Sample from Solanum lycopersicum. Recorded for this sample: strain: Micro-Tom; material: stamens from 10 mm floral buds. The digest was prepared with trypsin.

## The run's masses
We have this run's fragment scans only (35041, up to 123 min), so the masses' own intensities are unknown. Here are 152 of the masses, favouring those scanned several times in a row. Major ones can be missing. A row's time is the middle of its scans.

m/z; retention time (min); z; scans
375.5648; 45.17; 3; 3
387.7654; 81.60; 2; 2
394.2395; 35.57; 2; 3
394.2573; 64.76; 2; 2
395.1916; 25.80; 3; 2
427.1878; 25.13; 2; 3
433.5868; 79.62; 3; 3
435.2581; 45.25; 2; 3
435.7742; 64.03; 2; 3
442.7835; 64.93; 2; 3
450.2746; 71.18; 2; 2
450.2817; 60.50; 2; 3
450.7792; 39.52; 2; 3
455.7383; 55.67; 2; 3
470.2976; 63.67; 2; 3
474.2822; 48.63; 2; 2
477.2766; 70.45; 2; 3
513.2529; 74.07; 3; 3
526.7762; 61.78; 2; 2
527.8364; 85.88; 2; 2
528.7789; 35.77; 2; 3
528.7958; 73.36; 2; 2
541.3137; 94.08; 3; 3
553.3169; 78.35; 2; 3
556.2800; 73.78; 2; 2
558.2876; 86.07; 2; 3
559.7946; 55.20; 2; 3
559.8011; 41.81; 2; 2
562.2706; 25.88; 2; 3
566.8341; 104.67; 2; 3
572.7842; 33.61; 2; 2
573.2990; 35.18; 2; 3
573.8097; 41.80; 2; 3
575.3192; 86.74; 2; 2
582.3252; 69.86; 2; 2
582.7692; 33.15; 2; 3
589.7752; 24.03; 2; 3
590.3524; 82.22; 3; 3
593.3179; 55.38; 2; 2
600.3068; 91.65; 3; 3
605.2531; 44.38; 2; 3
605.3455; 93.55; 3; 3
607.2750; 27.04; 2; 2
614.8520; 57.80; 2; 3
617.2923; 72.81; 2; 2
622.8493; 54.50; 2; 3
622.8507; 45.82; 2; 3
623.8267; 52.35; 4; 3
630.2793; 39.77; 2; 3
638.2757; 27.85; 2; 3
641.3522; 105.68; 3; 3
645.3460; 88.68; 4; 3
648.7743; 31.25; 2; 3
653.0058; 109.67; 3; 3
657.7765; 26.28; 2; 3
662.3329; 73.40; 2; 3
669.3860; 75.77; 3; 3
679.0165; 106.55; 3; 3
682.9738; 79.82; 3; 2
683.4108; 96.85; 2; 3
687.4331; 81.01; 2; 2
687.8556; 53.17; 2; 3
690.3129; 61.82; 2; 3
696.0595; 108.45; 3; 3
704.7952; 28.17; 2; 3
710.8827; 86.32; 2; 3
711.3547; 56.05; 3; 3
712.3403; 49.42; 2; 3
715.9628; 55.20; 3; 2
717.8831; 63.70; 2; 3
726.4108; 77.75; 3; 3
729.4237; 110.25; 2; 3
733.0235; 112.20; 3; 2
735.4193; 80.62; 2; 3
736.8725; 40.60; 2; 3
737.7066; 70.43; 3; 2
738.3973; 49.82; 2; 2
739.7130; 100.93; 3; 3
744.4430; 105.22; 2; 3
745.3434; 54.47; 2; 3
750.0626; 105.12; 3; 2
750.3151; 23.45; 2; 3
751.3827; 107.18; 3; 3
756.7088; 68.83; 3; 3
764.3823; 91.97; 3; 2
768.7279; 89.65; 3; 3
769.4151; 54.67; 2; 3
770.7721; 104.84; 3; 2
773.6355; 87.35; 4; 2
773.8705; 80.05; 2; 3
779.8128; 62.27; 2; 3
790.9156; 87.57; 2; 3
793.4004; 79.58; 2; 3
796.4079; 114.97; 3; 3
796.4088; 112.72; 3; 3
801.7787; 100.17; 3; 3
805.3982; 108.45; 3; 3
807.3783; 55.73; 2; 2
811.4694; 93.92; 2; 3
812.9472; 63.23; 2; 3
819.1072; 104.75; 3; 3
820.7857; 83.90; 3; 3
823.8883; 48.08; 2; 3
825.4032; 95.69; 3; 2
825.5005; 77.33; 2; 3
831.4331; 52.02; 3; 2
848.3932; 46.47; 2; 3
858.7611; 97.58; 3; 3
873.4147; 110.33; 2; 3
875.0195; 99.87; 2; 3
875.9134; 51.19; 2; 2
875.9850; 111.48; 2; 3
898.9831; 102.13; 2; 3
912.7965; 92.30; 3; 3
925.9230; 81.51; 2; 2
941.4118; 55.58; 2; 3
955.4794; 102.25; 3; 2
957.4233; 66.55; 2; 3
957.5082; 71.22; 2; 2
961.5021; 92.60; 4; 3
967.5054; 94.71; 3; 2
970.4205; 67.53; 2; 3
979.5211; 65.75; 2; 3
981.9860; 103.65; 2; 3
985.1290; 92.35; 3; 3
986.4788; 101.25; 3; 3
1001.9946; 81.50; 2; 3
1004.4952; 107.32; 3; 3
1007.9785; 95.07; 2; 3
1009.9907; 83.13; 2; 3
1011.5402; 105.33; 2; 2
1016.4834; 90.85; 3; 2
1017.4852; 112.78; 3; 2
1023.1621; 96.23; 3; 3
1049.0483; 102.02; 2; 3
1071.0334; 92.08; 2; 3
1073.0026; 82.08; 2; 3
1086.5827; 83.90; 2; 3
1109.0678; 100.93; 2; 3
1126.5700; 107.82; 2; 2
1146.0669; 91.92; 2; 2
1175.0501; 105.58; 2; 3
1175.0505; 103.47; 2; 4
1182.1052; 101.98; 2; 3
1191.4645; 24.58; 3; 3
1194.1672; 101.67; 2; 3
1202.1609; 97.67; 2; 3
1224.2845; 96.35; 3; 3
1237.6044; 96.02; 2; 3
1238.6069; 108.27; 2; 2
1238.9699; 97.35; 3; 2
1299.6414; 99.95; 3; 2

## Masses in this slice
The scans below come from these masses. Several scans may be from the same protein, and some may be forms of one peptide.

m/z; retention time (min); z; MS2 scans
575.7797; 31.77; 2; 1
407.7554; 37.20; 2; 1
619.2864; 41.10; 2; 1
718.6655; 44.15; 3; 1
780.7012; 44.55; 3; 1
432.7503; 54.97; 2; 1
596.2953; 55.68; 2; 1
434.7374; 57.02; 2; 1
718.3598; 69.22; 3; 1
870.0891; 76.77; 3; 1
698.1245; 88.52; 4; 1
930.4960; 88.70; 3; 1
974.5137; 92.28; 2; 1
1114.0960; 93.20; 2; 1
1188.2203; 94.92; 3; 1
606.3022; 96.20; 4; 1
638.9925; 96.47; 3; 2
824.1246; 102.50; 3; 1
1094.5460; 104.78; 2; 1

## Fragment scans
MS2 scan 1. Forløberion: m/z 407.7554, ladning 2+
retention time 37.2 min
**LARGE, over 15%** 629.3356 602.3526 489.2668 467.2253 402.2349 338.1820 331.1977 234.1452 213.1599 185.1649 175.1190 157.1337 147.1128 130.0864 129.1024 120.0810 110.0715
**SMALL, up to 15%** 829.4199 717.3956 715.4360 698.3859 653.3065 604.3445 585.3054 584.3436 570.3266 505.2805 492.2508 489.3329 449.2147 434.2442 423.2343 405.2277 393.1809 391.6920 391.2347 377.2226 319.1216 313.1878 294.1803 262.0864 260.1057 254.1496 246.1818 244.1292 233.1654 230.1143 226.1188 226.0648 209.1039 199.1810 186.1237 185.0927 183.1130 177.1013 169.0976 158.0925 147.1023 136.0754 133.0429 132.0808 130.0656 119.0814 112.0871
Assignments: y3 at 331.1977, a2 at 185.1649, y6 at 602.3526, y1 at 147.1128, y1-18 at 129.1024, y5 at 489.2668, b2 at 213.1599, y1-17 at 130.0864, y4 at 402.2349, y2 at 234.1452, y3-18 at 313.1878, y7 at 715.4360, internal PS at 185.0927, internal AP at 169.0976, y6-18 at 584.3436
Likeliest peptide: VIISAPSK
Match probability: 0.99
From: Glyceraldehyde-3-phosphate dehydrogenase (A0A3Q7FRA5)

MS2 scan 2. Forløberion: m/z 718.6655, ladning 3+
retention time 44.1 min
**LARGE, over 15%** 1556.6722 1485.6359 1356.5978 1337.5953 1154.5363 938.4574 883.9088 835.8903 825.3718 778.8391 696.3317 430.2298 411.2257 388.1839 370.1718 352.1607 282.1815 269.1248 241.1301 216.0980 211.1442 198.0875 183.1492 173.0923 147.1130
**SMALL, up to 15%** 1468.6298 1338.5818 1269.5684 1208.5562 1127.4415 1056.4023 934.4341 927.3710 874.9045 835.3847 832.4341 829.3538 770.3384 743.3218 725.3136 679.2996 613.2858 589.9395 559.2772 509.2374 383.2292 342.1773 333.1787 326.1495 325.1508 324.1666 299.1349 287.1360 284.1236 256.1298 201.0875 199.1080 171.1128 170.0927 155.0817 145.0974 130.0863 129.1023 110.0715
Assignments: y4 at 430.2298, internal PI-28 at 183.1492, y16^2+ at 883.9088, b5-18 at 370.1718, b3-18 at 198.0875, internal PI at 211.1442, y14^2+ at 778.8391, y14 at 1556.6722, b3 at 216.0980, y7 at 825.3718, y12 at 1356.5978, y6 at 696.3317, internal TA at 173.0923, b4-18 at 269.1248, internal PIA at 282.1815, b5 at 388.1839, y13 at 1485.6359, y1 at 147.1130, y8 at 938.4574, y10 at 1154.5363, y15^2+ M+1 at 835.8903, internal PIAE at 411.2257, y1-18 at 129.1023, y16-18^2+ at 874.9045, y15^2+ at 835.3847, internal ATPI at 383.2292, y5 at 559.2772, y12-18 at 1338.5818, b4 at 287.1360, y6-17 at 679.2996, y13^2+ at 743.3218, y11 at 1269.5684, imm. H at 110.0715, y17^2+ at 934.4341, y1-17 at 130.0863, internal TP at 199.1080, internal TP-28 at 171.1128, internal PIAESD at 613.2858, internal TA-28 at 145.0974, internal PG at 155.0817, internal EPG at 284.1236, y3 at 333.1787, internal AE at 201.0875, internal EIEH at 509.2374
Likeliest peptide: GGTATPIAESDSEIEHEPGEK
Match probability: 0.99
From: Rho GDP-dissociation inhibitor 1 (LOC101249460, A0A3Q7GKD8)

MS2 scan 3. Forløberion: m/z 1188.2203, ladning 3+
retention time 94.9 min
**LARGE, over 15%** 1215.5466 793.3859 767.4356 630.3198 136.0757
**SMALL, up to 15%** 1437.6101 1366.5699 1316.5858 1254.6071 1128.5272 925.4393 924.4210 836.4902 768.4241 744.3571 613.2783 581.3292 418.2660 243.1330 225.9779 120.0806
Assignments: y6 at 630.3198, y11 at 1215.5466, y7 at 793.3859, imm. Y at 136.0757, y8 at 924.4210, b10 at 1254.6071, y10 at 1128.5272, y12 at 1316.5858, b2 at 243.1330, imm. F at 120.0806
Likeliest peptide: EILEYHPQMLQEYLSGADQTSGFMYPSGVDR selected as M+1
Match probability: 0.90
From: mitogen-activated protein kinase (MAPK16, F8UFC5)

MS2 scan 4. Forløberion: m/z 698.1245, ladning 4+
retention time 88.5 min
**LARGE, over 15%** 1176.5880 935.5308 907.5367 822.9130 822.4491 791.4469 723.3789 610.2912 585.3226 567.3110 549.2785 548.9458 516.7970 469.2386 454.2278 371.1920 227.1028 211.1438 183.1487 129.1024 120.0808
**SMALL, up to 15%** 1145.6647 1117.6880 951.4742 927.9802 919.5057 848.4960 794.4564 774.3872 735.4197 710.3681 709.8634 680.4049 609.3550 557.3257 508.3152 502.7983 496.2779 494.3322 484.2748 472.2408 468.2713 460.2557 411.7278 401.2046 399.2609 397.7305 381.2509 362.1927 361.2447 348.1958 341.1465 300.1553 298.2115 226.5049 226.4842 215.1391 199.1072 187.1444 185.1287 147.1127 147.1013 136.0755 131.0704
Assignments: y14^2+ at 822.9130, b9 at 935.5308, b8 at 822.4491, y9 at 1176.5880, internal LP-28 at 183.1487, y1-18 at 129.1024, y14^3+ M+1 at 549.2785, b7 at 723.3789, y14^3+ at 548.9458, internal PEGGK at 469.2386, b10^2+ at 516.7970, b6 at 610.2912, imm. F at 120.0808, a9 at 907.5367, internal PE at 227.1028, y6 at 791.4469, internal LP at 211.1438, y13^2+ at 774.3872, internal PEGG at 341.1465, b9^2+ at 468.2713, b8^2+ at 411.7278, y1 at 147.1127, b11 at 1145.6647, internal PE-28 at 199.1072, y4 at 508.3152, internal TL at 215.1391, y7 at 951.4742, internal TL-28 at 187.1444, y12^2+ at 709.8634, y16^2+ at 927.9802, y3 at 361.2447, b7^2+ at 362.1927, a8 at 794.4564
Likeliest peptide: SPGRPDIVLPIPEGGKPQC[+57.0215]PWFTLK
Match probability: 0.99
From: Rho GDP-dissociation inhibitor 1 (LOC101249460, A0A3Q7GKD8)

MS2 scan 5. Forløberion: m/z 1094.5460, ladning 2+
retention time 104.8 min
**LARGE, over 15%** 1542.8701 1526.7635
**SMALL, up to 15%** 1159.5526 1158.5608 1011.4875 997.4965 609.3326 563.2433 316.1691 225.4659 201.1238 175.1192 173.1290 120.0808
Assignments: y13 at 1526.7635, b5 at 563.2433, y5 at 609.3326, b3-18 at 316.1691, y9 at 1158.5608, imm. F at 120.0808, y1 at 175.1192, y8 at 1011.4875
Likeliest peptide: VSFNDVPSAIFWTDYVATR
Match probability: 0.90
From: mitogen-activated protein kinase (MAPK16, F8UFC5)

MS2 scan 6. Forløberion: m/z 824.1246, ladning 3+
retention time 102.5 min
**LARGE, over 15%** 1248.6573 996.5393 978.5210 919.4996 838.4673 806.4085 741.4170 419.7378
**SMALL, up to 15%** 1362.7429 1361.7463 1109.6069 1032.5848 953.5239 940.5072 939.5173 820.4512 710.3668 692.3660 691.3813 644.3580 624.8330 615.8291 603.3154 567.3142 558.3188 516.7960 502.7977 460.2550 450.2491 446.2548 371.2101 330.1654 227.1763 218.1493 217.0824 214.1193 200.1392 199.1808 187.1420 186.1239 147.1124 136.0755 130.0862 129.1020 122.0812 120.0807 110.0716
Assignments: y8 at 838.4673, b8 at 919.4996, y7 at 741.4170, b11 at 1248.6573, y10 at 996.5393, b7 at 806.4085, y10-18 at 978.5210, y8^2+ at 419.7378, b9 at 1032.5848, y6 at 644.3580, internal LI-28 at 199.1808, y9 at 939.5173, internal ITD at 330.1654, a2 at 186.1239, b12 M+1 at 1362.7429, b11^2+ at 624.8330, b6 at 691.3813, b12 at 1361.7463, b8^2+ at 460.2550, y1-18 at 129.1020, b10^2+ at 567.3142, y11 at 1109.6069, b9^2+ at 516.7960, y1 at 147.1124, y7^2+ at 371.2101, b11-18^2+ at 615.8291, internal LI at 227.1763, b2 at 214.1193, b4 at 450.2491, y8-18 at 820.4512, b10-18^2+ at 558.3188, b18-18^2+ at 953.5239, internal TD at 217.0824, y2-18 at 200.1392, y1-17 at 130.0862, y2 at 218.1493, imm. H at 110.0716
Likeliest peptide: NVVHQLDLITDLLGTPPPETVAK
Match probability: 0.99
From: mitogen-activated protein kinase (MAPK16, F8UFC5)

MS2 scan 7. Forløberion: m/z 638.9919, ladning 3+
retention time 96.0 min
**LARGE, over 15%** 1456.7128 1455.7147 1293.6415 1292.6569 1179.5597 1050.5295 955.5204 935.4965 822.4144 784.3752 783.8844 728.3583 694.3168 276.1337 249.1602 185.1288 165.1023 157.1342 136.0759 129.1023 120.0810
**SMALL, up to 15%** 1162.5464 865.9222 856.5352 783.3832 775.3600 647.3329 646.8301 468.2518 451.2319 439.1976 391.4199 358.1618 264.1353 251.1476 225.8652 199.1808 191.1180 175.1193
Assignments: imm. F at 120.0810, y5 at 694.3168, a2 at 157.1342, y9 at 1179.5597, internal FQ at 276.1337, b2 at 185.1288, y6 at 822.4144, y12-17^2+ at 783.8844, y11^2+ at 728.3583, y8 at 1050.5295, y10 at 1292.6569, imm. Y at 136.0759, y7 at 935.4965, y11 M+1 at 1456.7128, y11 at 1455.7147, y1 at 175.1193, internal FQY at 439.1976, y3 at 451.2319, y7^2+ at 468.2518, y13^2+ at 865.9222, y9-17 at 1162.5464, internal LED at 358.1618, y10^2+ M+1 at 647.3329, y10^2+ at 646.8301, y12-18^2+ at 783.3832
Likeliest peptide: LAFQYLEDLKNEFER
Match probability: 0.99
From: 25.3 kDa vesicle transport protein (LOC101257054, A0A3Q7FWB8)

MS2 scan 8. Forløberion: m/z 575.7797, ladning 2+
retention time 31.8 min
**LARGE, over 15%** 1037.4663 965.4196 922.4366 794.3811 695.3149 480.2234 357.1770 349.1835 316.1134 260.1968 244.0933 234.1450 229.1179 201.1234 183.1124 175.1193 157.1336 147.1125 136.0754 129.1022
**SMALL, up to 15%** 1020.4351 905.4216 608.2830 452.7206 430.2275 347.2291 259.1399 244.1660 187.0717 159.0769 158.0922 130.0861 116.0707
Assignments: y6 at 695.3149, y1 at 175.1193, y7 at 794.3811, b2 at 229.1179, a2 at 201.1234, b3 at 357.1770, internal DQ at 244.0933, y8 at 922.4366, y9 at 1037.4663, y4 at 480.2234, y3 at 349.1835, y8-18^2+ at 452.7206, y8-17 at 905.4216, y5 at 608.2830, y9-17 at 1020.4351, y1-17 at 158.0922
Likeliest peptide: LDQVSQMSSR
Match probability: 0.99
From: 25.3 kDa vesicle transport protein (LOC101257054, A0A3Q7FWB8)

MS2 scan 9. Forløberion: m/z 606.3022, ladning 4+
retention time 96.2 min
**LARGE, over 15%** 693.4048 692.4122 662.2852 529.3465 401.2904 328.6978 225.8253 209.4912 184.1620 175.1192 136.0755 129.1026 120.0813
Assignments: imm. F at 120.0813, imm. Y at 136.0755, y4 at 529.3465, y5 at 692.4122, y3 at 401.2904, y1 at 175.1192, b11^2+ at 662.2852
Likeliest peptide: ANNDLTHEHYQFFLYQLLR
Match probability: 0.90
From: mitogen-activated protein kinase (MAPK16, F8UFC5)

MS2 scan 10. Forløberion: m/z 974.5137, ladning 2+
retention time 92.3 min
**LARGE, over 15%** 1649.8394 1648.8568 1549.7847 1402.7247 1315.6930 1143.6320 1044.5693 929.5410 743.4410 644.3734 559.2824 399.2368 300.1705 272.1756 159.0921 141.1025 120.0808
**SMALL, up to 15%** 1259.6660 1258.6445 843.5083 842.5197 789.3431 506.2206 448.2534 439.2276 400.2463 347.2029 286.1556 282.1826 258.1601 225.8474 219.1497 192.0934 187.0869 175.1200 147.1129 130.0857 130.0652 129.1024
Assignments: b2 at 300.1705, y6 at 644.3734, y15 at 1549.7847, y14 at 1402.7247, y9 at 929.5410, y10 at 1044.5693, y7 at 743.4410, a2 at 272.1756, y13 at 1315.6930, b3 at 399.2368, y11 at 1143.6320, y16 at 1648.8568, imm. F at 120.0808, imm. W at 159.0921, internal WV at 286.1556, y12 at 1258.6445, y1 at 175.1200, y4 at 448.2534, y2-18 at 258.1601, y8 at 842.5197, y3 at 347.2029
Likeliest peptide: IWVFSGDVDSVVPVTATR
Match probability: 0.99
From: Carboxypeptidase (LOC101260592, A0A3Q7FBF5)

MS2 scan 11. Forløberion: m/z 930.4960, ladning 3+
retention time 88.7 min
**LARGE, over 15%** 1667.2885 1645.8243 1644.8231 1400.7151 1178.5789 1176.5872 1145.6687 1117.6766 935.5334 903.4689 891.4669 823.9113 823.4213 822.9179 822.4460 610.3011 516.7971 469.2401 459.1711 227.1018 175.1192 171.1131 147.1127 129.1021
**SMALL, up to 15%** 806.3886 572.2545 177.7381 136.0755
Same neutral mass as scan 4, in a different charge state and at about the same time. Shared peaks include scan 4's b6, b8, b9, b10^2+, b11, y1, y9 and y14^2+.
Assignments: b11 at 1145.6687, y9 at 1176.5872, b9 at 935.5334, y1-18 at 129.1021, y14 M+1 at 1645.8243, y14^2+ M+1 at 823.4213, y14^2+ at 822.9179, b10^2+ at 516.7971, y14 at 1644.8231, b8 at 822.4460, y12-18 at 1400.7151, a11 at 1117.6766, y1 at 147.1127, internal PEGGK at 469.2401, b6 at 610.3011, internal PE at 227.1018
Likeliest peptide: SPGRPDIVLPIPEGGKPQC[+57.0215]PWFTLK
Match probability: 0.90
From: Rho GDP-dissociation inhibitor 1 (LOC101249460, A0A3Q7GKD8)

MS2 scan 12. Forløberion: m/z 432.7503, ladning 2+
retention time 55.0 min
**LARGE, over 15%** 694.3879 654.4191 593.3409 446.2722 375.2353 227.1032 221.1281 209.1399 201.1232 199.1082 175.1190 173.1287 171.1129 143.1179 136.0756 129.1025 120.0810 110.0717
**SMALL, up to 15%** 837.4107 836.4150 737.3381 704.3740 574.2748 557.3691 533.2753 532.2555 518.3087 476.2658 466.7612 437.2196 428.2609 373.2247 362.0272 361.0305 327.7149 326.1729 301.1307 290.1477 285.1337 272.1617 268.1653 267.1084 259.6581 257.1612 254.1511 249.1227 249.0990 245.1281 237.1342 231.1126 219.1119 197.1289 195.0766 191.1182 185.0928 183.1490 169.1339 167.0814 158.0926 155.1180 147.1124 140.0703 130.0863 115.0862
Assignments: imm. F at 120.0810, y4 at 446.2722, a2 at 143.1179, y1 at 175.1190, y5 at 593.3409, y6 at 694.3879, internal TF-28 at 221.1281, b2 at 171.1129, internal TV-28 at 173.1287, y3 at 375.2353, internal TV at 201.1232, b3-18 at 254.1511, y1-17 at 158.0926, y2-17 at 257.1612, internal TF at 249.1227, internal FA at 219.1119, internal TF-18 at 231.1126, y4-18 at 428.2609, internal FA-28 at 191.1182, b3 at 272.1617
Likeliest peptide: GLTFATVR
Match probability: 0.99
From: Carboxypeptidase (LOC101260592, A0A3Q7FBF5)

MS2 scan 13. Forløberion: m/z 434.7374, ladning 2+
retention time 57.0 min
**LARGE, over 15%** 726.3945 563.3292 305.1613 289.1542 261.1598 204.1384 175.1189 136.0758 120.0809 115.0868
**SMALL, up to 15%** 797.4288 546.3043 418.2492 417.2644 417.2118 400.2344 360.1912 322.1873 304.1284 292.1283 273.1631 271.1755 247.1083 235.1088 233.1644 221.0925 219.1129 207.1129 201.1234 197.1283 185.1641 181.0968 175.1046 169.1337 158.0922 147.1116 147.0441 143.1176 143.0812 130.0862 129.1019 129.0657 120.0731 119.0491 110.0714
Assignments: imm. Y at 136.0758, y1 at 175.1189, y5 at 726.3945, y4 at 563.3292, internal LF at 261.1598, imm. F at 120.0809, a2 at 115.0868, y2-17 at 305.1613, y4-17 at 546.3043, internal LF-28 at 233.1644, internal YQ at 292.1283, y2 at 322.1873, y3-17 at 418.2492, b2 at 143.0812, internal AY-28 at 207.1129, y6 at 797.4288, y1-17 at 158.0922, internal AY at 235.1088
Likeliest peptide: AAYQLFR
Match probability: 0.99
From: Carboxypeptidase (LOC101260592, A0A3Q7FBF5)

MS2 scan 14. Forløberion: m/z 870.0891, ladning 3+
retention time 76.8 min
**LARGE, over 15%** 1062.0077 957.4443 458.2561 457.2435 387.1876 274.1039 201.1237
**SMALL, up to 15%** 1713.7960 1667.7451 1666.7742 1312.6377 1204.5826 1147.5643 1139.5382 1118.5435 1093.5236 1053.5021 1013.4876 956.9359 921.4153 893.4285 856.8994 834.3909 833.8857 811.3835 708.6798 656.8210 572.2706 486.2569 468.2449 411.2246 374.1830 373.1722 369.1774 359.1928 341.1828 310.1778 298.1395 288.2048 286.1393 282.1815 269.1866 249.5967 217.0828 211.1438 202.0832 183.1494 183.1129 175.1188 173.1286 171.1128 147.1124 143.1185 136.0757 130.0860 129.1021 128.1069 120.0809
Assignments: y19^2+ at 1062.0077, y17^2+ M+1 at 957.4443, internal TDGL at 387.1876, internal TDG at 274.1039, y3 at 457.2435, b2 at 201.1237, imm. Y at 136.0757, b4 at 373.1722, internal LP-28 at 183.1494, a2 at 173.1286, y17^2+ at 956.9359, y15^2+ at 856.8994, y19-17^2+ at 1053.5021, y2 at 310.1778, y1-18 at 129.1021, y22^2+ at 1204.5826, y1 at 147.1124, y11 at 1312.6377, internal LP at 211.1438, imm. F at 120.0809, y4 at 572.2706, b5 at 486.2569, b5-18 at 468.2449, internal PLA at 282.1815, internal DGL at 286.1393, y18^2+ at 1013.4876, y11^2+ at 656.8210, y20^2+ at 1118.5435, internal TD at 217.0828, y16^2+ at 921.4153, b2-18 at 183.1129, y1-17 at 130.0860, internal PLAE at 411.2246, internal GL-28 at 143.1185, b3-18 at 298.1395, internal GL at 171.1128
Likeliest peptide: VTDGLPLAEGLDDGRDVQNADFYK
Match probability: 0.99
From: 25.3 kDa vesicle transport protein (LOC101257054, A0A3Q7FWB8)

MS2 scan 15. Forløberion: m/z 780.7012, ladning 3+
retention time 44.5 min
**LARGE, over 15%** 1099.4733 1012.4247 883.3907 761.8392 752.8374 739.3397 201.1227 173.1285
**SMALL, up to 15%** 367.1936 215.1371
Assignments: y8 at 883.3907, y14^2+ at 761.8392, a2 at 173.1285, y10 at 1099.4733, b2 at 201.1227, y9 at 1012.4247, y14-18^2+ at 752.8374, y6 at 739.3397, internal TL at 215.1371
Likeliest peptide: TVSTTLQSPPTQSEGSENYSAR
Match probability: 0.90
From: mitogen-activated protein kinase (MAPK16, F8UFC5)

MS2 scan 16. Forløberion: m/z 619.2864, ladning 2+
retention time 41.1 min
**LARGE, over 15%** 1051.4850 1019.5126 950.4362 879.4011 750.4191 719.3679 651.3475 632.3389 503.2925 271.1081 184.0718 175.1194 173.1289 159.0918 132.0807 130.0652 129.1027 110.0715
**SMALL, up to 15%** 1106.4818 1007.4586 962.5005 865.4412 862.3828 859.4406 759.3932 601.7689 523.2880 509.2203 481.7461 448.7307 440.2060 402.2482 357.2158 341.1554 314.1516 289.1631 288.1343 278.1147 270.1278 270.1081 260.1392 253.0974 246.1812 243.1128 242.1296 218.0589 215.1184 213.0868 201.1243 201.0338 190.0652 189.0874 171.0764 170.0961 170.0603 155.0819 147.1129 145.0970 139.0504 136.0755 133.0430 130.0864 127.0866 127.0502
Assignments: y8 at 950.4362, imm. W at 159.0918, y9 at 1051.4850, y7 at 879.4011, y6 at 719.3679, y4 at 503.2925, y1 at 175.1194, y5 at 632.3389, imm. C(cam) at 133.0430, b2 at 288.1343, a2 at 260.1392, y3 at 402.2482, y2 at 289.1631, b2-18 at 270.1278, y7^2+ at 440.2060, y7-17 at 862.3828
Likeliest peptide: WTAC[+57.0215]SETLNR
Match probability: 0.99
From: Carboxypeptidase (LOC101260592, A0A3Q7FBF5)

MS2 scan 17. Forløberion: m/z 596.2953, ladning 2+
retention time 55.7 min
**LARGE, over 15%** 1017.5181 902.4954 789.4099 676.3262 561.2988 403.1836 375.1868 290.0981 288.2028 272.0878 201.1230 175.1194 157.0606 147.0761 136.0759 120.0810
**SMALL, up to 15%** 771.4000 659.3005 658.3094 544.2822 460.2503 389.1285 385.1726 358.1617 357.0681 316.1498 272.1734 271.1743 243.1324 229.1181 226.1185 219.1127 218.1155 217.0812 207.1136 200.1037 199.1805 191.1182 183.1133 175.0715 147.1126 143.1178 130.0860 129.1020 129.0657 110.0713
Assignments: y2 at 288.2028, b3 at 290.0981, y6 at 676.3262, y7 at 789.4099, b3-18 at 272.0878, y5 at 561.2988, internal DL-28 at 201.1230, y1 at 175.1194, y9 at 1017.5181, b2-18 at 157.0606, y8 at 902.4954, a2 at 147.0761, a4 at 375.1868, b4 at 403.1836, internal DL at 229.1181, b2 at 175.0715, y6-18 at 658.3094, y4 at 460.2503, b4-18 at 385.1726, internal DT at 217.0812, y7-18 at 771.4000, internal SDL at 316.1498, internal DTGD at 389.1285, y6-17 at 659.3005, y2-17 at 271.1743
Likeliest peptide: SSDLLDTGDIR
Match probability: 0.99
From: Carboxypeptidase (LOC101260592, A0A3Q7FBF5)

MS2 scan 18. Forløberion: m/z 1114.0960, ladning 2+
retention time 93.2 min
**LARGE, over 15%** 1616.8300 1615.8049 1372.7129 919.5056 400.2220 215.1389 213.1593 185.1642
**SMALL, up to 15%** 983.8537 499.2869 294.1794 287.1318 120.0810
Assignments: y14 at 1615.8049, b2 at 213.1593, y8 at 919.5056, internal ITGQ at 400.2220, a2 at 185.1642, internal IT at 215.1389, y12-17 at 1372.7129, imm. F at 120.0810, y2 at 294.1794
Likeliest peptide: LVITGQPEQLDNPWGITAFK
Match probability: 0.60
From: SHSP domain-containing protein (A0A3Q7GBA7), if the peptide is right

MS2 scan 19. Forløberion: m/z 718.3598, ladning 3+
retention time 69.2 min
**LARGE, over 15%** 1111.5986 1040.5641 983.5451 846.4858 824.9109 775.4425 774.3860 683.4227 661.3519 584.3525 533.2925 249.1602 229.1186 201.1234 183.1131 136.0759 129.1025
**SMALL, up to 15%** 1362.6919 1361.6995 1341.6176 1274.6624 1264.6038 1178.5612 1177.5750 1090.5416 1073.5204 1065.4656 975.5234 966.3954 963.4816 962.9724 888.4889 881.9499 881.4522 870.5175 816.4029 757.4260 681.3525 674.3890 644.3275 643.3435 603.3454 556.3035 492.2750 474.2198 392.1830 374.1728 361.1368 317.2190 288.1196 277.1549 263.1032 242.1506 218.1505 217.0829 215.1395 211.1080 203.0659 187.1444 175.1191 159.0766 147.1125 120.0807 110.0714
Assignments: imm. Y at 136.0759, y5 at 584.3525, a2 at 201.1234, y15^2+ at 824.9109, b2 at 229.1186, y7 at 846.4858, y9 at 1040.5641, internal YI-28 at 249.1602, y10 at 1111.5986, y6 at 683.4227, y14^2+ at 774.3860, y8 at 983.5451, y1 at 175.1191, b3 at 392.1830, internal IT-28 at 187.1444, imm. H at 110.0714, y16^2+ M+1 at 881.9499, internal IT at 215.1395, y12^2+ at 681.3525, b3-18 at 374.1728, b2-18 at 211.1080, y11 at 1274.6624, y16^2+ at 881.4522, y10^2+ at 556.3035, internal QL at 242.1506, y15-17^2+ at 816.4029, internal TGE at 288.1196, internal YI at 277.1549, y12 M+1 at 1362.6919, y12 at 1361.6995, internal TG at 159.0766, internal ES at 217.0829, y8^2+ at 492.2750
Likeliest peptide: EVYITGESYAGHYVPQLAR
Match probability: 0.99
From: Carboxypeptidase (LOC101260592, A0A3Q7FBF5)
Likely interfering peptide: LKDFVATLSSDSNIQSEVAK/3 at m/z 718.04, with y1 at 147.1125, y2 at 218.1505, y3 at 317.2190, y5 at 533.2925, y6 at 661.3519, b6 at 674.3890, y10 at 1090.5416, y11 at 1177.5750, y12 at 1264.6038

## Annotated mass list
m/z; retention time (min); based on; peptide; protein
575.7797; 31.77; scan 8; LDQVSQMSSR; 25.3 kDa vesicle transport protein (A0A3Q7FWB8)
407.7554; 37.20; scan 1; VIISAPSK; Glyceraldehyde-3-phosphate dehydrogenase (A0A3Q7FRA5)
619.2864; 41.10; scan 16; WTAC[+57.0215]SETLNR; Carboxypeptidase (A0A3Q7FBF5)
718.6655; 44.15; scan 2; GGTATPIAESDSEIEHEPGEK; Rho GDP-dissociation inhibitor 1 (A0A3Q7GKD8)
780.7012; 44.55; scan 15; TVSTTLQSPPTQSEGSENYSAR; MAPK16
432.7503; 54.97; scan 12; GLTFATVR; Carboxypeptidase (A0A3Q7FBF5)
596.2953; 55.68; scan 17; SSDLLDTGDIR; Carboxypeptidase (A0A3Q7FBF5)
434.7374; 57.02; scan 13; AAYQLFR; Carboxypeptidase (A0A3Q7FBF5)
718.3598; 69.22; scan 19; EVYITGESYAGHYVPQLAR; Carboxypeptidase (A0A3Q7FBF5)
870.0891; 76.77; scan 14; VTDGLPLAEGLDDGRDVQNADFYK; 25.3 kDa vesicle transport protein (A0A3Q7FWB8)
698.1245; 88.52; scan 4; SPGRPDIVLPIPEGGKPQC[+57.0215]PWFTLK; Rho GDP-dissociation inhibitor 1 (A0A3Q7GKD8)
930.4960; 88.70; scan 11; SPGRPDIVLPIPEGGKPQC[+57.0215]PWFTLK; Rho GDP-dissociation inhibitor 1 (A0A3Q7GKD8)
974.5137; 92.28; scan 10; IWVFSGDVDSVVPVTATR; Carboxypeptidase (A0A3Q7FBF5)
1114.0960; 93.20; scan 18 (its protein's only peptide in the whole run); LVITGQPEQLDNPWGITAFK (uncertain); SHSP domain-containing protein (A0A3Q7GBA7), if the peptide is right (rests on one peptide)
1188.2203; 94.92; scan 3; EILEYHPQMLQEYLSGADQTSGFMYPSGVDR selected as M+1; MAPK16
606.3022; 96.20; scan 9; ANNDLTHEHYQFFLYQLLR; MAPK16
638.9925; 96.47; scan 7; LAFQYLEDLKNEFER; 25.3 kDa vesicle transport protein (A0A3Q7FWB8)
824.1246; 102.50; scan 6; NVVHQLDLITDLLGTPPPETVAK; MAPK16
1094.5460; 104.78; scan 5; VSFNDVPSAIFWTDYVATR; MAPK16

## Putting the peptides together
- Scans 2, 4 and 11: 2 peptides of Rho GDP-dissociation inhibitor 1 (LOC101249460, A0A3Q7GKD8). These scans cover residues 9-29 and 109-133 of its 233 residues.
- Scans 3, 5, 6, 9 and 15: 5 peptides of mitogen-activated protein kinase (MAPK16, F8UFC5). These scans cover residues 192-210, 248-266, 308-330, 428-458 and 509-530 of its 575 residues.
- Scans 7, 8 and 14: 3 peptides of 25.3 kDa vesicle transport protein (LOC101257054, A0A3Q7FWB8). These scans cover residues 10-33, 84-98 and 164-173 of its 218 residues.
- Scans 10, 12, 13, 16, 17 and 19: 6 peptides of Carboxypeptidase (LOC101260592, A0A3Q7FBF5). These scans cover residues 142-152, 175-193, 346-355, 378-395, 427-434 and 447-453 of its 464 residues.